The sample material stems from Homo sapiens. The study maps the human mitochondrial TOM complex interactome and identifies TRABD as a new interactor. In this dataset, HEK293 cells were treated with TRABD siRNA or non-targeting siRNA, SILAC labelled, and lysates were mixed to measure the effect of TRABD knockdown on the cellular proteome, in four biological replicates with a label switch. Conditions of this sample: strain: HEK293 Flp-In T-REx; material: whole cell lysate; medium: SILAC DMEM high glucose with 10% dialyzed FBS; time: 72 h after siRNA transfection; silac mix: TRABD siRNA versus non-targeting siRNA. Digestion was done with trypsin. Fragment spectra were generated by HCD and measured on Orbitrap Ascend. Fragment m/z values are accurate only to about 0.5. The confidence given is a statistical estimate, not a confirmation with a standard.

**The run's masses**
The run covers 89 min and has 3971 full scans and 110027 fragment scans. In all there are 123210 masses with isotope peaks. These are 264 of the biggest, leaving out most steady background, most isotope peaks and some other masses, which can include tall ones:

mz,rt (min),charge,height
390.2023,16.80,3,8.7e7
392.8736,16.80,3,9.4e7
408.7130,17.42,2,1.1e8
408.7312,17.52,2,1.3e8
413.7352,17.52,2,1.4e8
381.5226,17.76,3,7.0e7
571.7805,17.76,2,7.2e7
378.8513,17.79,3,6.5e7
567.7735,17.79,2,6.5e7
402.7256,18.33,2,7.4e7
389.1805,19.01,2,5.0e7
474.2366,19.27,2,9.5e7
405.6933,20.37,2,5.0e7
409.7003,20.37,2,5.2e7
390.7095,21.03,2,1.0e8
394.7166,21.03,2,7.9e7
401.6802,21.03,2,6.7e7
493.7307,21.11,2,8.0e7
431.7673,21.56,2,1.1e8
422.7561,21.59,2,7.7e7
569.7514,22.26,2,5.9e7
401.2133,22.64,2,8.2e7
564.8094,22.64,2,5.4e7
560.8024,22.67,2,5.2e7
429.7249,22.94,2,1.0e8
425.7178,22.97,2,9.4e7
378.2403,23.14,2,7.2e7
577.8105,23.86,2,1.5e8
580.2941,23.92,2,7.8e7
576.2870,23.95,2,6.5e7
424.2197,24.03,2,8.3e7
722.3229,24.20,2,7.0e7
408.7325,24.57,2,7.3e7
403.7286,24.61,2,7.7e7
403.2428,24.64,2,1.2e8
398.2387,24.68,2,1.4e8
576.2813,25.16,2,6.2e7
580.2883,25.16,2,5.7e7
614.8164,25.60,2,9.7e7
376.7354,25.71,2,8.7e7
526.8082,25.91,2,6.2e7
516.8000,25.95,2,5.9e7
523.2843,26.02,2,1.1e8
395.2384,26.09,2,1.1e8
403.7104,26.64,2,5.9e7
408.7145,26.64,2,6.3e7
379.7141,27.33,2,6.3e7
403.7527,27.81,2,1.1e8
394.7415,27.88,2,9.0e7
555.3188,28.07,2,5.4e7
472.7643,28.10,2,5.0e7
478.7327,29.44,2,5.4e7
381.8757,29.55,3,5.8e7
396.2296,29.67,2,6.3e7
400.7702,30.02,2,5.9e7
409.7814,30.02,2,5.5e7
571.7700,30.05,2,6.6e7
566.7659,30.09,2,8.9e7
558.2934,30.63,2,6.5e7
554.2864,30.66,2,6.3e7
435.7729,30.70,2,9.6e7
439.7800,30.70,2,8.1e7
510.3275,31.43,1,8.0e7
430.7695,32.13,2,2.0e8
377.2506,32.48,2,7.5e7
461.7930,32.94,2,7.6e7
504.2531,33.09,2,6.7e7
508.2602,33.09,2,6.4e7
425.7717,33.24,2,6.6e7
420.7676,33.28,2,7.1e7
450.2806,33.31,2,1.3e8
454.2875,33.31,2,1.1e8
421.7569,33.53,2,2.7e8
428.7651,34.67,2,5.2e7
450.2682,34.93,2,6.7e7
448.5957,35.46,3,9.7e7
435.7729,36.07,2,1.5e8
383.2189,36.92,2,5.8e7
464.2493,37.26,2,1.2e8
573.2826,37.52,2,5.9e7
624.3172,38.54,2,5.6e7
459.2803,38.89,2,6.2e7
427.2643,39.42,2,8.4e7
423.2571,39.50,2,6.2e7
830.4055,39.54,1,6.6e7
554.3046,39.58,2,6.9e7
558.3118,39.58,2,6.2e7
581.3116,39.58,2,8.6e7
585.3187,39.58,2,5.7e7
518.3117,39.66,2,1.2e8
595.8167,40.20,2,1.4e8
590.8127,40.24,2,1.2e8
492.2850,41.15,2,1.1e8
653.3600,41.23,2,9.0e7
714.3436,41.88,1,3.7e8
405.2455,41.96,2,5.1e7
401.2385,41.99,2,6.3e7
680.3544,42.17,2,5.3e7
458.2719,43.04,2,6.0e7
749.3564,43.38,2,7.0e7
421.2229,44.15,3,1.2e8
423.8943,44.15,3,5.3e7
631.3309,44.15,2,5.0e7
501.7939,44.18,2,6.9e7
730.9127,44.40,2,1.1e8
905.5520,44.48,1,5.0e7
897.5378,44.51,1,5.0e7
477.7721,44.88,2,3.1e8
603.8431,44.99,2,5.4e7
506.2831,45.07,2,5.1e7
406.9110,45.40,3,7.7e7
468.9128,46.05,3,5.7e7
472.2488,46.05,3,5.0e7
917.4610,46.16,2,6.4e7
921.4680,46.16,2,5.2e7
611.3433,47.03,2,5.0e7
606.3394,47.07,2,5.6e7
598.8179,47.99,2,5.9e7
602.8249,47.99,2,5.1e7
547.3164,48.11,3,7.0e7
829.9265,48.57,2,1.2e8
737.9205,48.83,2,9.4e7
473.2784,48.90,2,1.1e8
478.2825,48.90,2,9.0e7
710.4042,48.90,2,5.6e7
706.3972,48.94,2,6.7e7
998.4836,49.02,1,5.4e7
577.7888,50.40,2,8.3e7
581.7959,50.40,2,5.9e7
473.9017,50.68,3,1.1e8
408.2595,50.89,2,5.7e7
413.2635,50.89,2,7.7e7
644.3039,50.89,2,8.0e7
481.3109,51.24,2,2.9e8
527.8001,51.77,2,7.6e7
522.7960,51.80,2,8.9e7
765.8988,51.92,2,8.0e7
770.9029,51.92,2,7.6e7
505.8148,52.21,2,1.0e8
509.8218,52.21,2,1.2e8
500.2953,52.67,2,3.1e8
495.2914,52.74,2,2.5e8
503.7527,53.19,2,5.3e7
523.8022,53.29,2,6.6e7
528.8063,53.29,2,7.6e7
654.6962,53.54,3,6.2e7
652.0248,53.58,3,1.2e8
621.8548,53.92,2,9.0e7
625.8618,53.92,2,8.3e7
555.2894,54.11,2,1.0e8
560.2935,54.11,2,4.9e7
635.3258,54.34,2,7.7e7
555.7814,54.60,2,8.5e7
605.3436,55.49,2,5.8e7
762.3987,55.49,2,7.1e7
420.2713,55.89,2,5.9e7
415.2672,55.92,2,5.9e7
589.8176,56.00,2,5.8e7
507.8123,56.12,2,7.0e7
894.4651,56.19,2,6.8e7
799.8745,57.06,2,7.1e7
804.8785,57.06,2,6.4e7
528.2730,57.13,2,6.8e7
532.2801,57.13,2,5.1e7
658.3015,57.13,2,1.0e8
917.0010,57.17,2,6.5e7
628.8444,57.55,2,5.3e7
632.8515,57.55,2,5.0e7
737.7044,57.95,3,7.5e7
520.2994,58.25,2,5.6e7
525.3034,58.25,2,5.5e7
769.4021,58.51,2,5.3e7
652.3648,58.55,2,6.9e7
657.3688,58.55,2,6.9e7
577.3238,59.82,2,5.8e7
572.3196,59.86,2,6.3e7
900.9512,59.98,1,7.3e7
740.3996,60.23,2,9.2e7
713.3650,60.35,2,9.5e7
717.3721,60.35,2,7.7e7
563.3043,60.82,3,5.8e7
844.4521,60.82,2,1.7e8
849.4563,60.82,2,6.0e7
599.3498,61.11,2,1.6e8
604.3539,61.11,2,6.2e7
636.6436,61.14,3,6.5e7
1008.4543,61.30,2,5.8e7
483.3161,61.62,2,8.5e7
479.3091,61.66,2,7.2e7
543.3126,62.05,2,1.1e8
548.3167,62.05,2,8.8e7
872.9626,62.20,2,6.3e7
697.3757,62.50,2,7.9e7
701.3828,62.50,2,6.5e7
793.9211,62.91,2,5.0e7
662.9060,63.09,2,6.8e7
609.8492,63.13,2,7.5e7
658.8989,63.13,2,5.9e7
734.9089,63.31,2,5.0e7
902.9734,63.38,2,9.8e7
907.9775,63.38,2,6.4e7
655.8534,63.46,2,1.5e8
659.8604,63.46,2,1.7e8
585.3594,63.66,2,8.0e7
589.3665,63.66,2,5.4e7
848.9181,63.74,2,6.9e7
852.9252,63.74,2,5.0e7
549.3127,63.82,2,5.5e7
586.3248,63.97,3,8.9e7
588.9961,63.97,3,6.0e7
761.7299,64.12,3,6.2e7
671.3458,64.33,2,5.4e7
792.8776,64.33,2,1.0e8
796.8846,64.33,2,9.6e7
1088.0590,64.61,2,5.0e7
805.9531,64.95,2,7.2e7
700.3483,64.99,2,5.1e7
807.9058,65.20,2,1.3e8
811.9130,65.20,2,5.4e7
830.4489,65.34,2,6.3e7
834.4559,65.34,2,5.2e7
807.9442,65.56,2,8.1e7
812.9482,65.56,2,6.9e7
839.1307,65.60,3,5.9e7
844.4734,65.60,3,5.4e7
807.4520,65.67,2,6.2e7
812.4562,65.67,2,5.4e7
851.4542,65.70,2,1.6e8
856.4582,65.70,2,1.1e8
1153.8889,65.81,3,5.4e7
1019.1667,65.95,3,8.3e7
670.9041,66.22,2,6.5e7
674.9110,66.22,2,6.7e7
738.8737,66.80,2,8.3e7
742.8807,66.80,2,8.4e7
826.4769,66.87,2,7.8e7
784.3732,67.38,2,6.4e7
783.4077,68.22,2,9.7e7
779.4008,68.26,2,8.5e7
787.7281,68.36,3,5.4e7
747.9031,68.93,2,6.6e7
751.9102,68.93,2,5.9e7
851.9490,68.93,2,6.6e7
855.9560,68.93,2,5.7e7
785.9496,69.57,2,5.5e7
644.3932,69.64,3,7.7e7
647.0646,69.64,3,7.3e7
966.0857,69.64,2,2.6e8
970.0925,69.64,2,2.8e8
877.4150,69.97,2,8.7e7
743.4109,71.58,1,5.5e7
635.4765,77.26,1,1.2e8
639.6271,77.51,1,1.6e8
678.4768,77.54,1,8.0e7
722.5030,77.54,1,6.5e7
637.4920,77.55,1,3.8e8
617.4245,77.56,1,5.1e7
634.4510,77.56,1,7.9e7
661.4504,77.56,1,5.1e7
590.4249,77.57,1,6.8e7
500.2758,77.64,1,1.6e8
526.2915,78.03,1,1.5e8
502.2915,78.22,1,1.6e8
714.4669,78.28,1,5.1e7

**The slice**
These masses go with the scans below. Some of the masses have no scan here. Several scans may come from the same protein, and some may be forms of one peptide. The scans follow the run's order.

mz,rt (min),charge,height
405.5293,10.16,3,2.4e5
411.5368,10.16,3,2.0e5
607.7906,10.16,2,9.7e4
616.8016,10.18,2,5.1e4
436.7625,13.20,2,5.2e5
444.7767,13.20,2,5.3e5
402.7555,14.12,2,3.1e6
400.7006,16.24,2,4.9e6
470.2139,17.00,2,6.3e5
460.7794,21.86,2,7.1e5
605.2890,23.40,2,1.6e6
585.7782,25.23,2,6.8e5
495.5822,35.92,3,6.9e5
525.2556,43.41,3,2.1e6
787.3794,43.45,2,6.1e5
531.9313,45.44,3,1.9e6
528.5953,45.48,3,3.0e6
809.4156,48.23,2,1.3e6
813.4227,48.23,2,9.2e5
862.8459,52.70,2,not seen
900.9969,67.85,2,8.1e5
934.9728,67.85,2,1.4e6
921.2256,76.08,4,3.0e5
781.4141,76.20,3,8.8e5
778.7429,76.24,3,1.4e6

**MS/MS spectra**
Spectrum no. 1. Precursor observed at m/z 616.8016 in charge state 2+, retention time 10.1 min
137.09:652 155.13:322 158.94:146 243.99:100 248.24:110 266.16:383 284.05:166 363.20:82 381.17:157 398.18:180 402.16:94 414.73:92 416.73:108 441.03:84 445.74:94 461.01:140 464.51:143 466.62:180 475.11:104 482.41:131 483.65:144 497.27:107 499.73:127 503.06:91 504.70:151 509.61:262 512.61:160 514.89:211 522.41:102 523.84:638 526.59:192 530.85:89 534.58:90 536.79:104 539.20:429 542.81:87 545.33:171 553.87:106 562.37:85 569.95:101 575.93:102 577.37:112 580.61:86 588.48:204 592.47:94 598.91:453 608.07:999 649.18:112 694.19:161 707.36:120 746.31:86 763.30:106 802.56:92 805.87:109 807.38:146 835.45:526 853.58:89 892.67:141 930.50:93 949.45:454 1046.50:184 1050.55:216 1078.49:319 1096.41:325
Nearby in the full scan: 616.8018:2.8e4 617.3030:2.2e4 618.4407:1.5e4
Candidate peptides:
- GEGER(+10)PAQNEK(+8) 0.99
Explained peaks: y1 at 155.13, y2 at 284.05, y3 at 398.18, y9 at 1046.50, y9^2+ at 523.84, y10^2+ at 588.48, b3 at 243.99, b5 at 539.20, b7 at 707.36, b8 at 835.45, b9 at 949.45, b10 at 1078.49, y1-H2O at 137.09, y2-H2O at 266.16, y3-NH3 at 381.17, a8 at 807.38, prec-H2O^2+ at 608.07

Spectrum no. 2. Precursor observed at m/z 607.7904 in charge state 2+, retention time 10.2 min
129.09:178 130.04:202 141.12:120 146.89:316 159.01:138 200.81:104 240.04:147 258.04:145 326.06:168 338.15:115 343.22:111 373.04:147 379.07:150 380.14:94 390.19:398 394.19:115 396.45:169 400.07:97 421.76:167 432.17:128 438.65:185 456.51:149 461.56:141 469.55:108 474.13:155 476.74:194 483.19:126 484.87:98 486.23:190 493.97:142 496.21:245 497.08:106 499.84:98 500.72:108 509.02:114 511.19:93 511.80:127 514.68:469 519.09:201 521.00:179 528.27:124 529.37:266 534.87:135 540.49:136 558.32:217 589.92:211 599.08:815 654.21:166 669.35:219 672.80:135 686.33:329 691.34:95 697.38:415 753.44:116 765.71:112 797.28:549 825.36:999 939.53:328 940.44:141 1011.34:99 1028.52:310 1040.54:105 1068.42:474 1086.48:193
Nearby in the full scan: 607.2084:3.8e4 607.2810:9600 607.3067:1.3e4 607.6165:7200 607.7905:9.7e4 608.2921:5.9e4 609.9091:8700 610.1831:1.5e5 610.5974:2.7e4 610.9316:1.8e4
Candidate peptides:
- GEGERPAQNEK 0.99
Explained peaks: y3 at 390.19, y6 at 686.33, y7^2+ at 421.76, y8^2+ at 486.23, y9 at 1028.52, y9^2+ at 514.68, b4 at 373.04, b5 at 529.37, b7 at 697.38, b8 at 825.36, b9 at 939.53, b10 at 1068.42, y1-H2O at 129.09, y1-NH3 at 130.04, b5-H2O at 511.19, a2 at 159.01, y6-NH3 or a7 at 669.35, prec-H2O^2+ at 599.08, b9 iso1 at 940.44

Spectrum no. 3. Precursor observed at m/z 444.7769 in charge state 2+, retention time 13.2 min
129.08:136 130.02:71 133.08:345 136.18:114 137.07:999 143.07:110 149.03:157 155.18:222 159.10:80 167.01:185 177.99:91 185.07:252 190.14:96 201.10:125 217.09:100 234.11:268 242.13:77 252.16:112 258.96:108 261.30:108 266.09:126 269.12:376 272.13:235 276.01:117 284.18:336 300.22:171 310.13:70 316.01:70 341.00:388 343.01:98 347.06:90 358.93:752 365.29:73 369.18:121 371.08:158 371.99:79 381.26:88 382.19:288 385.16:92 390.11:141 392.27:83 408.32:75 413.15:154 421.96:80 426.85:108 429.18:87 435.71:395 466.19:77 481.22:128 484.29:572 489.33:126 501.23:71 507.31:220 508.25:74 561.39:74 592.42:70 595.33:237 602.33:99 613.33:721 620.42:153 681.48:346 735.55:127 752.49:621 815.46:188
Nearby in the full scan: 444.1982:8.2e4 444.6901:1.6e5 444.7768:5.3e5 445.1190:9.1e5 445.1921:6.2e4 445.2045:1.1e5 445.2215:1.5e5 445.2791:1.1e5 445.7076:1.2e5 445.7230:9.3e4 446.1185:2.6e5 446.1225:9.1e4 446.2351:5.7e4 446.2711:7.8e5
Candidate peptides:
- K(+8)AAEVLNK(+8) 0.99
Explained peaks: y1 at 155.18, y2 at 269.12, y3 at 382.19, y4 at 481.22, y6 at 681.48, y7 at 752.49, b4 at 408.32, b5 at 507.31, b6 at 620.42, y1-H2O at 137.07, y2-NH3 at 252.16, y3-NH3 at 365.29, b2-H2O at 190.14, b3-H2O at 261.30, b5-H2O at 489.33, b6-H2O at 602.33, prec-H2O^2+ at 435.71, b5 iso1 at 508.25

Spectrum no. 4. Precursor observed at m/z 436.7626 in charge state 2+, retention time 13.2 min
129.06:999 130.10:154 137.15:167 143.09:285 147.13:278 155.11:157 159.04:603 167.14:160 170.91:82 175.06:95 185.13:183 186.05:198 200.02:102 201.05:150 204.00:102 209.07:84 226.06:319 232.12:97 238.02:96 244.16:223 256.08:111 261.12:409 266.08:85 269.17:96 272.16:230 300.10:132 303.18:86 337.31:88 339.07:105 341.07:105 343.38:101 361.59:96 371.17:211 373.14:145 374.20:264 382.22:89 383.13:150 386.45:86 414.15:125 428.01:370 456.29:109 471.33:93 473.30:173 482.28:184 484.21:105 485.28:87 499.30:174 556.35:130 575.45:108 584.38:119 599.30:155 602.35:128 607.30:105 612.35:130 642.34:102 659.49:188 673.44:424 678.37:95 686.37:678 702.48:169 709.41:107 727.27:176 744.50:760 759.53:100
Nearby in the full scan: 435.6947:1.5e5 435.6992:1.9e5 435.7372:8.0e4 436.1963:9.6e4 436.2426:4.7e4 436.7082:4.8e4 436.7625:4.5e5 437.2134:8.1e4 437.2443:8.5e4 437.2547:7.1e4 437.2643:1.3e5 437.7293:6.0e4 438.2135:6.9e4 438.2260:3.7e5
Candidate peptides:
- KAAEVLNK 0.99
Explained peaks: y1 at 147.13, y2 at 261.12, y3 at 374.20, y4 at 473.30, y5 at 602.35, y6 at 673.44, y6^2+ at 337.31, y7 at 744.50, b5 at 499.30, b6 at 612.35, y1-H2O at 129.06, y2-NH3 at 244.16, y4-NH3 at 456.29, b4-H2O at 382.22, b5-NH3 at 482.28, b7-NH3 at 709.41, y5-H2O or a6 at 584.38, prec-H2O^2+ at 428.01

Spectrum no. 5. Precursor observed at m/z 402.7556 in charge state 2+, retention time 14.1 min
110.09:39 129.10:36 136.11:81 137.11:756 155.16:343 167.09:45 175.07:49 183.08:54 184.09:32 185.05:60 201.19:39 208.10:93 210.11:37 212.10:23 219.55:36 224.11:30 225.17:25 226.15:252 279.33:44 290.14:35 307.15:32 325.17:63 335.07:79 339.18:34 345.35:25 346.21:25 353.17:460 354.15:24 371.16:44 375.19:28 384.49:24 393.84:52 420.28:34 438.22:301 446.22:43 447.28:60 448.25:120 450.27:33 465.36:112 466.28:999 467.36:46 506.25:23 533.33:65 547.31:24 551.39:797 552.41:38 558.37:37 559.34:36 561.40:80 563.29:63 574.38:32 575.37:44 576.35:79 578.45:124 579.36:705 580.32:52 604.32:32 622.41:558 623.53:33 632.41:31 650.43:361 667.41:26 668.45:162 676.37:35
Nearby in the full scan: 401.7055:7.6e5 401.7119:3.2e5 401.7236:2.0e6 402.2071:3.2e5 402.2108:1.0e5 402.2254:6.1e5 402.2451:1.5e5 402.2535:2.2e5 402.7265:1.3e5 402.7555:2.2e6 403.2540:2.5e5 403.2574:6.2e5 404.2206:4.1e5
Candidate peptides:
- R(+10)GEIIAK(+8) 0.99
Explained peaks: y1 at 155.16, y2 at 226.15, y3 at 339.18, b2 at 224.11, b3 at 353.17, b4 at 466.28, b5 at 579.36, b6 at 650.43, y1-H2O at 137.11, y2-H2O at 208.10, b4-H2O at 448.25, b5-H2O at 561.40, b6-H2O at 632.41, a3 at 325.17, b3 iso1 at 354.15, b4 iso1 at 467.36, b5 iso1 at 580.32

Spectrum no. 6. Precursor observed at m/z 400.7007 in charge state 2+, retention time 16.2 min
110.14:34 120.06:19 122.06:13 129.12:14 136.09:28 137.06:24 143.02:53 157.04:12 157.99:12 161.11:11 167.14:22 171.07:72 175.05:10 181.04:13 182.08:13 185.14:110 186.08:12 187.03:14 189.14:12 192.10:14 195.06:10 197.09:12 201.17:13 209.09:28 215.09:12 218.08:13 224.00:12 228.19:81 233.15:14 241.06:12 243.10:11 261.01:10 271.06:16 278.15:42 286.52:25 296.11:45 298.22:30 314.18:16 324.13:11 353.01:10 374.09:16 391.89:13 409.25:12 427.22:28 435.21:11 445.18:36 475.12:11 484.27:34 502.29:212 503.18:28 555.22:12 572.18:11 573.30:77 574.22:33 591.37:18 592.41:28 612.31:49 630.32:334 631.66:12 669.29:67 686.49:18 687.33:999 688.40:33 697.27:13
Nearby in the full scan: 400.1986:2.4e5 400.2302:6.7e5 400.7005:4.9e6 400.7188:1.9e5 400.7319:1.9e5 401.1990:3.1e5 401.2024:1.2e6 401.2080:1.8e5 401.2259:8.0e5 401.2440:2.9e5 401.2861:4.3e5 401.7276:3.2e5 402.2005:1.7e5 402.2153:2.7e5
Candidate peptides:
- LGGAGMER(+10) 0.99
Explained peaks: y1 at 185.14, y3 at 445.18, y4 at 502.29, y5 at 573.30, y6 at 630.32, y7 at 687.33, b2 at 171.07, b3 at 228.19, y1-H2O at 167.14, y2-H2O at 296.11, y3-H2O at 427.22, y4-H2O at 484.27, y6-H2O at 612.31, y7-H2O at 669.29, y4 iso1 at 503.18, y5 iso1 at 574.22, y7 iso1 at 688.40

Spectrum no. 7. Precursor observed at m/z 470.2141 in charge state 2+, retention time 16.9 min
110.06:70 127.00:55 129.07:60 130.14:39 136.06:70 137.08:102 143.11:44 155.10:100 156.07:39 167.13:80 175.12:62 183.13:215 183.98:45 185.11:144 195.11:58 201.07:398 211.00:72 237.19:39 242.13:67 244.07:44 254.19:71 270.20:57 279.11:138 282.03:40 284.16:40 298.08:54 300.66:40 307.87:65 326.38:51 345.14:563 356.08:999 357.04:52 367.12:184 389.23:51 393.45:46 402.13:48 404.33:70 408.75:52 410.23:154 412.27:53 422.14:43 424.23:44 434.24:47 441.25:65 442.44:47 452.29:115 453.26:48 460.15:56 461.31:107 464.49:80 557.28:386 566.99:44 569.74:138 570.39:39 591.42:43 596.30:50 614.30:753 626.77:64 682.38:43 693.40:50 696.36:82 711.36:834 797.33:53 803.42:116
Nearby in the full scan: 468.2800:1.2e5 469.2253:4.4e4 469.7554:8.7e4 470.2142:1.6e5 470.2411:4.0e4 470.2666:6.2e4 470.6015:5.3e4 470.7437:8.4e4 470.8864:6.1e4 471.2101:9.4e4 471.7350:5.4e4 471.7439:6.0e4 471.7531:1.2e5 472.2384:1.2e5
Candidate peptides:
- EVPGPDC(cam)R(+10) 0.99
Explained peaks: y1 at 185.11, y2 at 345.14, y3 at 460.15, y4 at 557.28, y4^2+ at 279.11, y5 at 614.30, y6 at 711.36, y6^2+ at 356.08, y1-H2O at 167.13, y5-H2O at 596.30, y6-H2O at 693.40, a2 at 201.07, a5 at 452.29, prec-H2O^2+ at 461.31

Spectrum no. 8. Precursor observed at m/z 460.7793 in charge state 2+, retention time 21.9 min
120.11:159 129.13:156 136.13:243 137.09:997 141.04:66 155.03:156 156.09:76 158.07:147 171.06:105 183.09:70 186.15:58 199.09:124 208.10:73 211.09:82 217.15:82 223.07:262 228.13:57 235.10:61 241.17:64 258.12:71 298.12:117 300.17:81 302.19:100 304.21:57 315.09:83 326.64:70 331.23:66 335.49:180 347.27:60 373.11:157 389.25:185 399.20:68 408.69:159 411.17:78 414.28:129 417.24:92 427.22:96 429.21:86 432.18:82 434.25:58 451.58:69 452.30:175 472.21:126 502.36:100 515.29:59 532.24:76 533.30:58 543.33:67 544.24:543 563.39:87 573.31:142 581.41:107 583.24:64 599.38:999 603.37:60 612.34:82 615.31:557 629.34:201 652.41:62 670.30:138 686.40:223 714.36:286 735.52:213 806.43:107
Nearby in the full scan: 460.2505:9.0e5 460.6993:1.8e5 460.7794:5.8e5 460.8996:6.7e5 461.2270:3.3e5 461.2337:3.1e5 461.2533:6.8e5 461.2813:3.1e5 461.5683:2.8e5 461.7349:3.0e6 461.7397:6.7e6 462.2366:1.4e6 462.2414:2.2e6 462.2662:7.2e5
Candidate peptides:
- NAK(+8)PLSFK(+8) 0.99
Explained peaks: y1 at 155.03, y2 at 302.19, y3 at 389.25, y4 at 502.36, y5 at 599.38, y5^2+ at 300.17, y6 at 735.52, y7 at 806.43, b2 at 186.15, b5 at 532.24, y1-H2O at 137.09, y5-H2O at 581.41, b3-H2O at 304.21, b5-NH3 at 515.29, a2 at 158.07, imm F at 120.11

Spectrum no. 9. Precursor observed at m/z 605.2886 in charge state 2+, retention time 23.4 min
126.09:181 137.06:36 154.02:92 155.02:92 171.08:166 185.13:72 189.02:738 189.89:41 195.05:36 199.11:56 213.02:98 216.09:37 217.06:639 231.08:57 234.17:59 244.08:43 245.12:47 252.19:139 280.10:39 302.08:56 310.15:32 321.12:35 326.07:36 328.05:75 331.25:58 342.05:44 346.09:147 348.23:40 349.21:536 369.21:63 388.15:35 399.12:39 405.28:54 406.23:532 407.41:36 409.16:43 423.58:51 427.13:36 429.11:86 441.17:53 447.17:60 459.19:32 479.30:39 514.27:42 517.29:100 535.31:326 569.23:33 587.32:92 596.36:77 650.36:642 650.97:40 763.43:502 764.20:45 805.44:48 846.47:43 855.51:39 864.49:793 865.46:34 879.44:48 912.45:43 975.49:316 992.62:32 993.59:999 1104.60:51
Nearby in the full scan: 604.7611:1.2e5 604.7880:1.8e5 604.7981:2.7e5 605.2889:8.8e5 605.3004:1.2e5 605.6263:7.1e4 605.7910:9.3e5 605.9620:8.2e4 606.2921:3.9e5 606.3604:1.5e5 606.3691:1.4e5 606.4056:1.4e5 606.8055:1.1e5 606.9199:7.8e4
Candidate peptides:
- SEETLDEGPPK(+8) 0.99
Explained peaks: y2 at 252.19, y3 at 349.21, y4 at 406.23, y5 at 535.31, y6 at 650.36, y7 at 763.43, y8 at 864.49, y9 at 993.59, b2 at 217.06, b3 at 346.09, b4 at 447.17, y1-H2O at 137.06, y2-H2O at 234.17, y3-H2O at 331.25, y4-H2O at 388.15, y5-H2O at 517.29, y8-H2O at 846.47, y10-H2O at 1104.60, b2-H2O at 199.11, b3-H2O at 328.05, b4-H2O at 429.11, a2 at 189.02, prec-H2O^2+ at 596.36, y4 iso1 at 407.41, y8 iso1 at 865.46

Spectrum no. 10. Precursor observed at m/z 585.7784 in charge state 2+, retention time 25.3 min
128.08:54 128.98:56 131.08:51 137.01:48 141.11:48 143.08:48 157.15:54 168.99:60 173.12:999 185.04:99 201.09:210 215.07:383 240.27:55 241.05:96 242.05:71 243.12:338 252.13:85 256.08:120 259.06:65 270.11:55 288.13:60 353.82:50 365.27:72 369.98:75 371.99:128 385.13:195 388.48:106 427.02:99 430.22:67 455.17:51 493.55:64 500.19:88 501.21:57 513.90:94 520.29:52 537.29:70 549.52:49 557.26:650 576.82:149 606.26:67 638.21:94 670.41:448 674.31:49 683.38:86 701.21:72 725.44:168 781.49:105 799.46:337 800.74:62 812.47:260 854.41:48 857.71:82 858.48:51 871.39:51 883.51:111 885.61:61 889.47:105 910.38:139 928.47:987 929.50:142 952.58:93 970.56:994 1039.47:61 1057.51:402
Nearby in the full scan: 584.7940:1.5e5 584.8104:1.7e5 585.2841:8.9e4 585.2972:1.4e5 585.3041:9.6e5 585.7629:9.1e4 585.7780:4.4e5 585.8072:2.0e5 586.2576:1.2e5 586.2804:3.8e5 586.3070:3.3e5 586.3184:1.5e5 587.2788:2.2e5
Candidate peptides:
- IEEELGDEAR(+10) 0.99
Explained peaks: y1 at 185.04, y2 at 256.08, y3 at 385.13, y4 at 500.19, y5 at 557.26, y6 at 670.41, y7 at 799.46, y8 at 928.47, y9 at 1057.51, b2 at 243.12, b3 at 371.99, y7-H2O at 781.49, y8-H2O at 910.38, y9-H2O at 1039.47, a2 at 215.07, prec-H2O^2+ at 576.82, y8 iso1 at 929.50

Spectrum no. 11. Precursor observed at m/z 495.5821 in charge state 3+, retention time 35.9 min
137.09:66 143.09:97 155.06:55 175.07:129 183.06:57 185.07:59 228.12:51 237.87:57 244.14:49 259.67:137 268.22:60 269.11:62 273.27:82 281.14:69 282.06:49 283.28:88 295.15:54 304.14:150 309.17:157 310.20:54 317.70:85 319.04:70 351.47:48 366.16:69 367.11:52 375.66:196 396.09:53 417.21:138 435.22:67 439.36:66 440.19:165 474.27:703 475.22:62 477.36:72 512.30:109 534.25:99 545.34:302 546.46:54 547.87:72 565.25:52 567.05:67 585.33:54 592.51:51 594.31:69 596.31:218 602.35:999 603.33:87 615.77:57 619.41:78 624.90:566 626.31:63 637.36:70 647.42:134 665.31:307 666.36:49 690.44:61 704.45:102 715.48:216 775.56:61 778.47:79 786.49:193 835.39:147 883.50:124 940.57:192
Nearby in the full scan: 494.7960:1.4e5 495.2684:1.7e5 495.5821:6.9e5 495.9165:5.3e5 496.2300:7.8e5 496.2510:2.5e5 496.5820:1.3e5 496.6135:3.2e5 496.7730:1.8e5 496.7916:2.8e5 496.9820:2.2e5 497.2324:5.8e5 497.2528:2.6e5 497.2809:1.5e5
Candidate peptides:
- (cam)-MGPAMGPALGAGIER 0.30
- M(cam)GPAMGPALGAGIER 0.25
- MGPAM(cam)GPALGAGIER 0.20
Explained peaks (first sequence): y1 at 175.07, y2 at 304.14, y3 at 417.21, y4 at 474.27, y5 at 545.34, y6 at 602.35, y7 at 715.48, y8 at 786.49, b2-H2O at 228.12, y5^2+ or b5^2+ at 273.27, y9 or b9 at 883.50, y10 or b10 at 940.57, y4 iso1 at 475.22, y5 iso1 at 546.46, y6 iso1 at 603.33

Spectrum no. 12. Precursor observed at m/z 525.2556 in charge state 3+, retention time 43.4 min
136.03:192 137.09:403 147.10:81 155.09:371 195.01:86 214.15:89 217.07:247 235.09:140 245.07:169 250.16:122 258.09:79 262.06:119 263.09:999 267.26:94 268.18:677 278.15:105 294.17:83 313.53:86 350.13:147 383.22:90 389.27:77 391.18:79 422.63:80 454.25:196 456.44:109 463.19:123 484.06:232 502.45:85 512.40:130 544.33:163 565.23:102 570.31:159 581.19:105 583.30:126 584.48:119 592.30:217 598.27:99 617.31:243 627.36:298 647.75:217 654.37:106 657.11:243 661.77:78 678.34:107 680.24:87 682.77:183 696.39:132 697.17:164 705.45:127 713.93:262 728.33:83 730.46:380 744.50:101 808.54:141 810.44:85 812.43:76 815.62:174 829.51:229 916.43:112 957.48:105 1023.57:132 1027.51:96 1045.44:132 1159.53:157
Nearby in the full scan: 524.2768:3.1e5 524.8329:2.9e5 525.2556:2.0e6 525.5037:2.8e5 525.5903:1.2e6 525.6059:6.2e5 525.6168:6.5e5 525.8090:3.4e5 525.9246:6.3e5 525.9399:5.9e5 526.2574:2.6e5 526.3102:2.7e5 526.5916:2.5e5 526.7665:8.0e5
Candidate peptides:
- FNEC(cam)GHVLYADIK(+8) 0.99
Explained peaks: y1 at 155.09, y2 at 268.18, y3 at 383.22, y4 at 454.25, y5 at 617.31, y6 at 730.46, y7 at 829.51, y8^2+ at 484.06, y9 at 1023.57, y9^2+ at 512.40, y10^2+ at 592.30, y11^2+ at 657.11, y12^2+ at 713.93, b2 at 262.06, b3 at 391.18, b7^2+ at 422.63, b8 at 957.48, y1-H2O at 137.09, y2-H2O at 250.16, y7-NH3 at 812.43, y10-H2O^3+ at 389.27, b2-NH3 at 245.07, imm Y at 136.03

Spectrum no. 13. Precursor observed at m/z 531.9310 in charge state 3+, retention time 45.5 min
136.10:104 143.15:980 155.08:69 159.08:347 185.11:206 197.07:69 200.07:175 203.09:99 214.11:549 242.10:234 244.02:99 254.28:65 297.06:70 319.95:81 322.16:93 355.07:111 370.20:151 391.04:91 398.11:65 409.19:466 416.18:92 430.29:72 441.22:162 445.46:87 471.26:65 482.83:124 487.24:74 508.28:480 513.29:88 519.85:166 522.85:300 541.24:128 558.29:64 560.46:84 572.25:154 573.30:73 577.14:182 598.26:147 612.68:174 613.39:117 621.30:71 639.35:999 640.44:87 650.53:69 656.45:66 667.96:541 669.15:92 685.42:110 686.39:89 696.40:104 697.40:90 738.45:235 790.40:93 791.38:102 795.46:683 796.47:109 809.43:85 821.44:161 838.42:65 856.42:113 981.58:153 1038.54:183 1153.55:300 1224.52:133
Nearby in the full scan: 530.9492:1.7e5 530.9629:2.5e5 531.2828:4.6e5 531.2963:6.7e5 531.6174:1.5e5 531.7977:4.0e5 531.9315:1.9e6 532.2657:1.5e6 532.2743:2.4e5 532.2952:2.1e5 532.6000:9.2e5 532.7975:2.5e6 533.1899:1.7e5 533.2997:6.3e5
Candidate peptides:
- LAQENGWGVMVSHR(+10) 0.99
Explained peaks: y2 at 322.16, y3 at 409.19, y4 at 508.28, y5 at 639.35, y6 at 738.45, y7 at 795.46, y7^2+ at 398.11, y8 at 981.58, y9 at 1038.54, y9^2+ at 519.85, y10^2+ at 577.14, b6 at 613.39, b8 at 856.42, y5-H2O at 621.30, b8-H2O at 838.42, y1 or b2 at 185.11, b13-H2O^2+ or y12-H2O^2+ at 696.40, imm W at 159.08, y5 iso1 at 640.44, y7 iso1 at 796.47

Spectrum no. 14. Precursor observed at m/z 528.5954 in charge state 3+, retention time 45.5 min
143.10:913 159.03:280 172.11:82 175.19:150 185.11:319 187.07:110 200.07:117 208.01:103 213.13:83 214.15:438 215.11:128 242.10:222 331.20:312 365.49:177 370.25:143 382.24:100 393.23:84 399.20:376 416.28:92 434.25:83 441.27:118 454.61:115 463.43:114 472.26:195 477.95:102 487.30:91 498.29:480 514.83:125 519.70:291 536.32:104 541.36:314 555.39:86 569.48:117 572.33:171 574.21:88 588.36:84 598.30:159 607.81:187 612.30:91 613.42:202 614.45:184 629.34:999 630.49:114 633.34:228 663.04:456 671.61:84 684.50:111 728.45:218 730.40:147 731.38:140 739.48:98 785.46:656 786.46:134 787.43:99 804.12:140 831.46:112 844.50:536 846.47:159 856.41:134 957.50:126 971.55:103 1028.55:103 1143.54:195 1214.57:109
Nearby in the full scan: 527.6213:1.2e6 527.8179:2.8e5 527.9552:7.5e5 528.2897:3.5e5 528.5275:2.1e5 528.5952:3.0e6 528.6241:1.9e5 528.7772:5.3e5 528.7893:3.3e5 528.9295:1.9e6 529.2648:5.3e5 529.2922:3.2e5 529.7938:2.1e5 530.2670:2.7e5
Relative to scan 13, this peptide measures about 10.01 Da lighter. Shared peaks include that scan's b6 and b8. Moved by the same mass: scan 13's y3 to 399.20, y4 to 498.29, y5 to 629.34, y6 to 728.45, y7 to 785.46.
Candidate peptides:
- LAQENGWGVMVSHR 0.99
Explained peaks: y1 at 175.19, y3 at 399.20, y4 at 498.29, y5 at 629.34, y6 at 728.45, y7 at 785.46, y7^2+ at 393.23, y8 at 971.55, y9 at 1028.55, y9^2+ at 514.83, b2 at 185.11, b6 at 613.42, b8 at 856.41, y3-NH3 at 382.24, y5-NH3 at 612.30, imm W at 159.03, y5 iso1 at 630.49, y7 iso1 at 786.46

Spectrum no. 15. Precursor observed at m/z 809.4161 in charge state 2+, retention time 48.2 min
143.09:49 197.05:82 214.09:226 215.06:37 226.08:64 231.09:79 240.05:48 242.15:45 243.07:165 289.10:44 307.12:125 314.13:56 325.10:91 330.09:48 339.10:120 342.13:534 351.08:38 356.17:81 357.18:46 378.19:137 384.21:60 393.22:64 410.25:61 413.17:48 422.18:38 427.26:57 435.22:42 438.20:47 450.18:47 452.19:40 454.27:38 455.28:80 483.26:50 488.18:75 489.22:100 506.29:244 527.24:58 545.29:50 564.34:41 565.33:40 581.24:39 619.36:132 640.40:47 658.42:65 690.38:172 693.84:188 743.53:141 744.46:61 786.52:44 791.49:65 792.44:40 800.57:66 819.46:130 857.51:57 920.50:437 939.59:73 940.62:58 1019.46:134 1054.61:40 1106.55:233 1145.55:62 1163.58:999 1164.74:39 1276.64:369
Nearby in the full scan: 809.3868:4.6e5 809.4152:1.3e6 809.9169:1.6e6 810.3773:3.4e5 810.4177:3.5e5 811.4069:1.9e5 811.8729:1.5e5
Candidate peptides:
- VNQIGSVTEAIQAC(cam)K 0.99
Explained peaks: y2 at 307.12, y3 at 378.19, y4 at 506.29, y5 at 619.36, y6 at 690.38, y7 at 819.46, y7^2+ at 410.25, y8 at 920.50, y9 at 1019.46, y10 at 1106.55, y11 at 1163.58, y12 at 1276.64, b2 at 214.09, b3 at 342.13, b4 at 455.28, y2-H2O at 289.10, y4-H2O at 488.18, y4-NH3 at 489.22, y11-H2O at 1145.55, y13-H2O^2+ at 693.84, b2-NH3 at 197.05, b3-NH3 at 325.10, b4-NH3 at 438.20, b6-H2O at 581.24, a3 at 314.13, a4 at 427.26, prec-H2O^2+ at 800.57, y11 iso1 at 1164.74

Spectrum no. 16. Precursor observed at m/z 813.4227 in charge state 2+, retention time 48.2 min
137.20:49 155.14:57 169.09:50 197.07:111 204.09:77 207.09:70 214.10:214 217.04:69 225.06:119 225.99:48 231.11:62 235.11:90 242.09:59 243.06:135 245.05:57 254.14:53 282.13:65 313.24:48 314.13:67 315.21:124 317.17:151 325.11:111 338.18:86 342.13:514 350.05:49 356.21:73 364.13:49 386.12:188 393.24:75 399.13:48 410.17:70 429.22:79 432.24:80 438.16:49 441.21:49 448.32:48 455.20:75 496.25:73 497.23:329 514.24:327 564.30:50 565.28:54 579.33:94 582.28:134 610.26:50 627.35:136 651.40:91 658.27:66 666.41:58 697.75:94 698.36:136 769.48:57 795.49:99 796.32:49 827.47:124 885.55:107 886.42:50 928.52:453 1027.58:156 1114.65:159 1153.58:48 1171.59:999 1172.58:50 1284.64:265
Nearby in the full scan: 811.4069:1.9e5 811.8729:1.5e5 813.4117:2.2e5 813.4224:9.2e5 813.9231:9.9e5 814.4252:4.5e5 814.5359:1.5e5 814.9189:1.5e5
Against scan 15, this peptide measures about 8.01 Da heavier. The peaks in common include scan 15's b2, b3 and b4. Shifted by that mass: that scan's y2 to 315.21, y3 to 386.12, y4 to 514.24, y5 to 627.35, y7 to 827.47.
Candidate peptides:
- VNQIGSVTEAIQAC(cam)K(+8) 0.99
Explained peaks: y1 at 155.14, y2 at 315.21, y3 at 386.12, y4 at 514.24, y5 at 627.35, y7 at 827.47, y9 at 1027.58, y10 at 1114.65, y11 at 1171.59, y12 at 1284.64, b2 at 214.10, b3 at 342.13, b4 at 455.20, y1-H2O at 137.20, y4-H2O at 496.25, y4-NH3 at 497.23, y5-NH3 at 610.26, y11-H2O at 1153.58, b2-NH3 at 197.07, b3-NH3 at 325.11, b4-NH3 at 438.16, b6-NH3 at 582.28, a3 at 314.13, y6 or b7 at 698.36, y8 or b9 at 928.52, y11 iso1 at 1172.58

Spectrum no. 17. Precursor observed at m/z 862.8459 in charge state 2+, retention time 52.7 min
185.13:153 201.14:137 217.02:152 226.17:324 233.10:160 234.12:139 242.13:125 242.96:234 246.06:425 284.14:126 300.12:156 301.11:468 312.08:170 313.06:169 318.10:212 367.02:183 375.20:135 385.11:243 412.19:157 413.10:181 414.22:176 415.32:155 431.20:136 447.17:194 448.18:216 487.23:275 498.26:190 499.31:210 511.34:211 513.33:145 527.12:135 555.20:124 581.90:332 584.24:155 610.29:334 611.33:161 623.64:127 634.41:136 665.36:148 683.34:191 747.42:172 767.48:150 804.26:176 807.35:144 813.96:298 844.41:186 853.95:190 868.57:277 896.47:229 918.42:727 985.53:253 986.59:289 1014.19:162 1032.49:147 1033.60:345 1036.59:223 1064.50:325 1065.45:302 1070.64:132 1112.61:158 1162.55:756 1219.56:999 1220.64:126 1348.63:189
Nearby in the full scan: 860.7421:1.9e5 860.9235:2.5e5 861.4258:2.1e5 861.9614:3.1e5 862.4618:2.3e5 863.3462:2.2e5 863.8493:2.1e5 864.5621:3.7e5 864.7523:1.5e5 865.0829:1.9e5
Candidate peptides:
- MGGMEGPFGGGMENMGR(+10) 0.99
Explained peaks: y1 at 185.13, y2 at 242.13, y4 at 487.23, y6 at 747.42, y7 at 804.26, y8^2+ at 431.20, y9 at 918.42, y10 at 1065.45, y11 at 1162.55, y11^2+ at 581.90, y12 at 1219.56, y12^2+ at 610.29, y13 at 1348.63, b3 at 246.06, b8 at 807.35, prec-H2O^2+ at 853.95, y12 iso1 at 1220.64

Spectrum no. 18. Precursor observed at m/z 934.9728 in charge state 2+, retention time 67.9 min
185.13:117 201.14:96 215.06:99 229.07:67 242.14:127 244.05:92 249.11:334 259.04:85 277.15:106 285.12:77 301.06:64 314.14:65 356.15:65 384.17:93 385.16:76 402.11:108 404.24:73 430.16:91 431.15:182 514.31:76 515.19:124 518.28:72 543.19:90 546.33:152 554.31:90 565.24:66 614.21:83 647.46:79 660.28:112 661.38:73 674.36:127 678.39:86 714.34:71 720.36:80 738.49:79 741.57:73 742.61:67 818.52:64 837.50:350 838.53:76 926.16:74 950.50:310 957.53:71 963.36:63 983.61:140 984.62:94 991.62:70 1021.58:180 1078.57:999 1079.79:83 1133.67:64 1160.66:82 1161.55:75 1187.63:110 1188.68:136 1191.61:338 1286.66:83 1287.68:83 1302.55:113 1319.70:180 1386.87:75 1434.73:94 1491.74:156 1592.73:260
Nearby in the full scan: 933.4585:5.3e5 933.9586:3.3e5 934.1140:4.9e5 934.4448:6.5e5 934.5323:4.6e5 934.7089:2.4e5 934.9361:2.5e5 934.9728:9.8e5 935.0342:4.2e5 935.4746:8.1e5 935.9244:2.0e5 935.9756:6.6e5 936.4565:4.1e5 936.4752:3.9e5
Candidate peptides:
- YITGDQLGALYQDFVR(+10) 0.99
Explained peaks: y1 at 185.13, y3 at 431.15, y4 at 546.33, y5 at 674.36, y6 at 837.50, y7 at 950.50, y8 at 1021.58, y9 at 1078.57, y10 at 1191.61, y11 at 1319.70, y12 at 1434.73, y13 at 1491.74, y14 at 1592.73, b2 at 277.15, b6 at 678.39, b2-H2O at 259.04, b6-H2O at 660.28, a2 at 249.11, prec-H2O^2+ at 926.16, y6 iso1 at 838.53

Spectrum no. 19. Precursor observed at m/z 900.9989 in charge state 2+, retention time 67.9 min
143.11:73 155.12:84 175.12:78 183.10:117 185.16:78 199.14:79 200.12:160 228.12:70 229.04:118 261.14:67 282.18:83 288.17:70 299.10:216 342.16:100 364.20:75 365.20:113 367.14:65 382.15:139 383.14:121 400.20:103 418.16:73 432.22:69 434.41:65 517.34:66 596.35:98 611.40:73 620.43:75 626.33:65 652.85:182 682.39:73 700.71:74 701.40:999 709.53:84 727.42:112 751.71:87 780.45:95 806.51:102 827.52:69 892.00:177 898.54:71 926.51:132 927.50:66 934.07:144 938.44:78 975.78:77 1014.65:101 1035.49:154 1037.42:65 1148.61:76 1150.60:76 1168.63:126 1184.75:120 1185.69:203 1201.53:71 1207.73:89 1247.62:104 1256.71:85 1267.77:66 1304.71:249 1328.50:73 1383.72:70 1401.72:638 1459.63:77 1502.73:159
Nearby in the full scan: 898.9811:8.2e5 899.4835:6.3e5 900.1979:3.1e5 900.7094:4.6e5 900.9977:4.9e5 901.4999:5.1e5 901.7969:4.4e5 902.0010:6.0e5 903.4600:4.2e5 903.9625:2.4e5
Candidate peptides:
- QAVTPPGLQEAINDLVK(+8) 0.99
Explained peaks: y1 at 155.12, y3 at 367.14, y5 at 596.35, y6 at 709.53, y7 at 780.45, y9 at 1037.42, y10 at 1150.60, y11 at 1207.73, y12 at 1304.71, y12^2+ at 652.85, y13 at 1401.72, y13^2+ at 701.40, y14 at 1502.73, y14^2+ at 751.71, b2 at 200.12, b3 at 299.10, b4 at 400.20, y13-H2O at 1383.72, b2-NH3 at 183.10, b3-NH3 at 282.18, b4-H2O at 382.15, prec-H2O^2+ at 892.00

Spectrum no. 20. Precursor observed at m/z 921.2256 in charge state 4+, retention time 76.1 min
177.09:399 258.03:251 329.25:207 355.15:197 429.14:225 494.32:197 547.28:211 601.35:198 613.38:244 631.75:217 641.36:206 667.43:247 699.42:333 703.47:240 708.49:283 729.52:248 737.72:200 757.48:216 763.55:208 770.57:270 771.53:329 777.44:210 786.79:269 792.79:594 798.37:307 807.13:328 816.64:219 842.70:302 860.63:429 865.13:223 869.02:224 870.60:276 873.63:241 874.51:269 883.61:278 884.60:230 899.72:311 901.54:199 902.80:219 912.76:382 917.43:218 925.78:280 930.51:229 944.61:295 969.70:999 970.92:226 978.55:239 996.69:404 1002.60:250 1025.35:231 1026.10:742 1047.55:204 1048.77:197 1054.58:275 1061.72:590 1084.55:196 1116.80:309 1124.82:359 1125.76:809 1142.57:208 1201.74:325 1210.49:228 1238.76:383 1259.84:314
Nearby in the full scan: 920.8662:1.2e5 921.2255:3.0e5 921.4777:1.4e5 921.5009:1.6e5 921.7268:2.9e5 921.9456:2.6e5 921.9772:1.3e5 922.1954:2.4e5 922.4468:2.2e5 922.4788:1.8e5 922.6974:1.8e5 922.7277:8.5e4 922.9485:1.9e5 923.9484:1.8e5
Candidate peptides:
- GIGTVTFEQSIEAVQAISMFNGQLLFDR(+10)PMHVK(+8) 0.90
Explained peaks: y8 at 1047.55, y14^2+ at 860.63, y16^2+ at 969.70, y17^2+ at 1026.10, y18^2+ at 1061.72, y19^2+ at 1125.76, y21^2+ at 1210.49, b4 at 329.25, b16^2+ at 816.64, y5-H2O at 601.35, y9-H2O at 1142.57, a8 at 777.44

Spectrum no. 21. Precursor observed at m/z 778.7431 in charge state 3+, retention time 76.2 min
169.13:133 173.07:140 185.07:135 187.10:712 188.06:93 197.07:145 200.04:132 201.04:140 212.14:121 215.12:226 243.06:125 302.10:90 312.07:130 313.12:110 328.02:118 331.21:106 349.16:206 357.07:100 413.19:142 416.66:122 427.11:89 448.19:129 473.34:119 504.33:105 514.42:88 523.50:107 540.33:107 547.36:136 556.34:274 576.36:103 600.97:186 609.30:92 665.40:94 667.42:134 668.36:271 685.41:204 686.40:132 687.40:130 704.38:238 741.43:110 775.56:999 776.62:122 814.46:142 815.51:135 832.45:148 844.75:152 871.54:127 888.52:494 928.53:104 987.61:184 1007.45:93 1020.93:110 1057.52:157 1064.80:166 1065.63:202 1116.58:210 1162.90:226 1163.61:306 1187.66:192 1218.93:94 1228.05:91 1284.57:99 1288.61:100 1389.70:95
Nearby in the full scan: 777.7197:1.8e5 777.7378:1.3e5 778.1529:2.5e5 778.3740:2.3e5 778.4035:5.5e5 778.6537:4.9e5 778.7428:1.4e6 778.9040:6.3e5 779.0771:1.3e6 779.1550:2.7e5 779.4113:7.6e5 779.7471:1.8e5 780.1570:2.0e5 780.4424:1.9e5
Candidate peptides:
- QITDNIFLTTAEVIAQQVSDK 0.99
Explained peaks: y3 at 349.16, y4 at 448.19, y5 at 576.36, y6 at 704.38, y7 at 775.56, y8 at 888.52, y9 at 987.61, y10 at 1116.58, y11 at 1187.66, y12 at 1288.61, y13 at 1389.70, b6 at 685.41, b7 at 832.45, y3-H2O at 331.21, b6-H2O at 667.42, b6-NH3 at 668.36, b7-H2O at 814.46, b8-NH3 at 928.53, b11-H2O^2+ at 600.97, b12-H2O^2+ at 665.40, y7 iso1 at 776.62

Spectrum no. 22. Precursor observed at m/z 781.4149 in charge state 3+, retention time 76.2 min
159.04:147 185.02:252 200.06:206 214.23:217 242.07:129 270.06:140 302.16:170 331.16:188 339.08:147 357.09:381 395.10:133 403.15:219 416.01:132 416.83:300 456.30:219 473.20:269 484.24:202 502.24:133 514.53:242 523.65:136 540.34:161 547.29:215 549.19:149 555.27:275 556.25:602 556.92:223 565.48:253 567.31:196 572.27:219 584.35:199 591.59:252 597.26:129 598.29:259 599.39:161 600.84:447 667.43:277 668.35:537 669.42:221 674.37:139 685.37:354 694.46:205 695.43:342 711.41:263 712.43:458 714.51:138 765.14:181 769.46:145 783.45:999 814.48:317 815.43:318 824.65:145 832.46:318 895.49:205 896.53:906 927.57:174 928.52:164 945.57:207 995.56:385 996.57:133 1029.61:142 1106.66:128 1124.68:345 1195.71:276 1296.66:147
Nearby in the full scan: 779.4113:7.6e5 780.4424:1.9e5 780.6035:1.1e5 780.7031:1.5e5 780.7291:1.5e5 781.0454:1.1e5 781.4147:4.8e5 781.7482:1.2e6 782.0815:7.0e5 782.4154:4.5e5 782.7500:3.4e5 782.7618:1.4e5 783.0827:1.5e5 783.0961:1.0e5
Relative to scan 21, this peptide measures about 8.02 Da heavier. The peaks in common include scan 21's b6 and b7. Moved by the same mass: that scan's y3 to 357.09, y4 to 456.30, y5 to 584.35, y6 to 712.43, y7 to 783.45.
Candidate peptides:
- QITDNIFLTTAEVIAQQVSDK(+8) 0.99
Explained peaks: y2 at 270.06, y3 at 357.09, y4 at 456.30, y5 at 584.35, y6 at 712.43, y7 at 783.45, y8 at 896.53, y9 at 995.56, y10 at 1124.68, y11 at 1195.71, y11^2+ at 598.29, y12 at 1296.66, b2 at 242.07, b5 at 572.27, b6 at 685.37, b7 at 832.46, b7^2+ at 416.83, b8 at 945.57, b12^2+ at 674.37, y5-NH3 at 567.31, y6-NH3 at 695.43, y10-H2O at 1106.66, b5-NH3 at 555.27, b6-H2O at 667.43, b6-NH3 at 668.35, b7-H2O at 814.48, b8-H2O at 927.57, b9-NH3 at 1029.61, b10-H2O^2+ at 565.48, b11-H2O^2+ at 600.84, a2 at 214.23, b6-NH3 iso1 at 669.42, y9 iso1 at 996.57

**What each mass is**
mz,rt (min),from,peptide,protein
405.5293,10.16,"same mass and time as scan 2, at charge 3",GEGERPAQNEK,HNRNPM
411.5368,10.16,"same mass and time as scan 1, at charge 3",GEGER(+10)PAQNEK(+8),HNRNPM
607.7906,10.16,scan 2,GEGERPAQNEK,HNRNPM
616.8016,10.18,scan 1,GEGER(+10)PAQNEK(+8),HNRNPM
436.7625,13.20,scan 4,KAAEVLNK,HNRNPM
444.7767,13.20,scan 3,K(+8)AAEVLNK(+8),HNRNPM
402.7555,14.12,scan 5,R(+10)GEIIAK(+8),HNRNPM
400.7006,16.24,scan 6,LGGAGMER(+10),HNRNPM
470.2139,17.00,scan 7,EVPGPDC(cam)R(+10),FSCN1
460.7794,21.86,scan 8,NAK(+8)PLSFK(+8),FKBP3
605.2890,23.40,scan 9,SEETLDEGPPK(+8),FKBP3
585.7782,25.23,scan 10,IEEELGDEAR(+10),ENO2
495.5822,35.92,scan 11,(cam)-MGPAMGPALGAGIER (only a guess),"HNRNPM, if the peptide is right"
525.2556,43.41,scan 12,FNEC(cam)GHVLYADIK(+8),HNRNPM
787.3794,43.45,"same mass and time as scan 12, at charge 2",FNEC(cam)GHVLYADIK(+8),HNRNPM
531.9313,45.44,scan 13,LAQENGWGVMVSHR(+10),ENO2
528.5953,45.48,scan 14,LAQENGWGVMVSHR,ENO2
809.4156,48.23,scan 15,VNQIGSVTEAIQAC(cam)K,ENO2
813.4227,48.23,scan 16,VNQIGSVTEAIQAC(cam)K(+8),ENO2
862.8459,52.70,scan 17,MGGMEGPFGGGMENMGR(+10),HNRNPM
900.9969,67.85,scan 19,QAVTPPGLQEAINDLVK(+8),PGM3
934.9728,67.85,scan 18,YITGDQLGALYQDFVR(+10),ENO2
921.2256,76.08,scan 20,GIGTVTFEQSIEAVQAISMFNGQLLFDR(+10)PMHVK(+8),HNRNPM
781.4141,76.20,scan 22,QITDNIFLTTAEVIAQQVSDK(+8),ME1
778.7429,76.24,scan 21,QITDNIFLTTAEVIAQQVSDK,ME1

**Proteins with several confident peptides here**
- Scans 1, 2, 3, 4, 5, 6, 12, 17 and 20: 7 peptides of Heterogeneous nuclear ribonucleoprotein M (HNRNPM, P52272). These scans cover residues 38-48, 127-134, 245-277, 346-362, 382-388, 411-418 and 673-685 of its 730 residues. Scan 11 may belong here too.
- Scans 8 and 9: 2 peptides of Peptidyl-prolyl cis-trans isomerase FKBP3 (FKBP3, Q00688). These scans cover residues 100-110 and 158-165 of its 224 residues.
- Scans 10, 13, 14, 15, 16 and 18: 4 peptides of Gamma-enolase (ENO2, P09104). These scans cover residues 270-285, 344-372 and 413-422 of its 434 residues.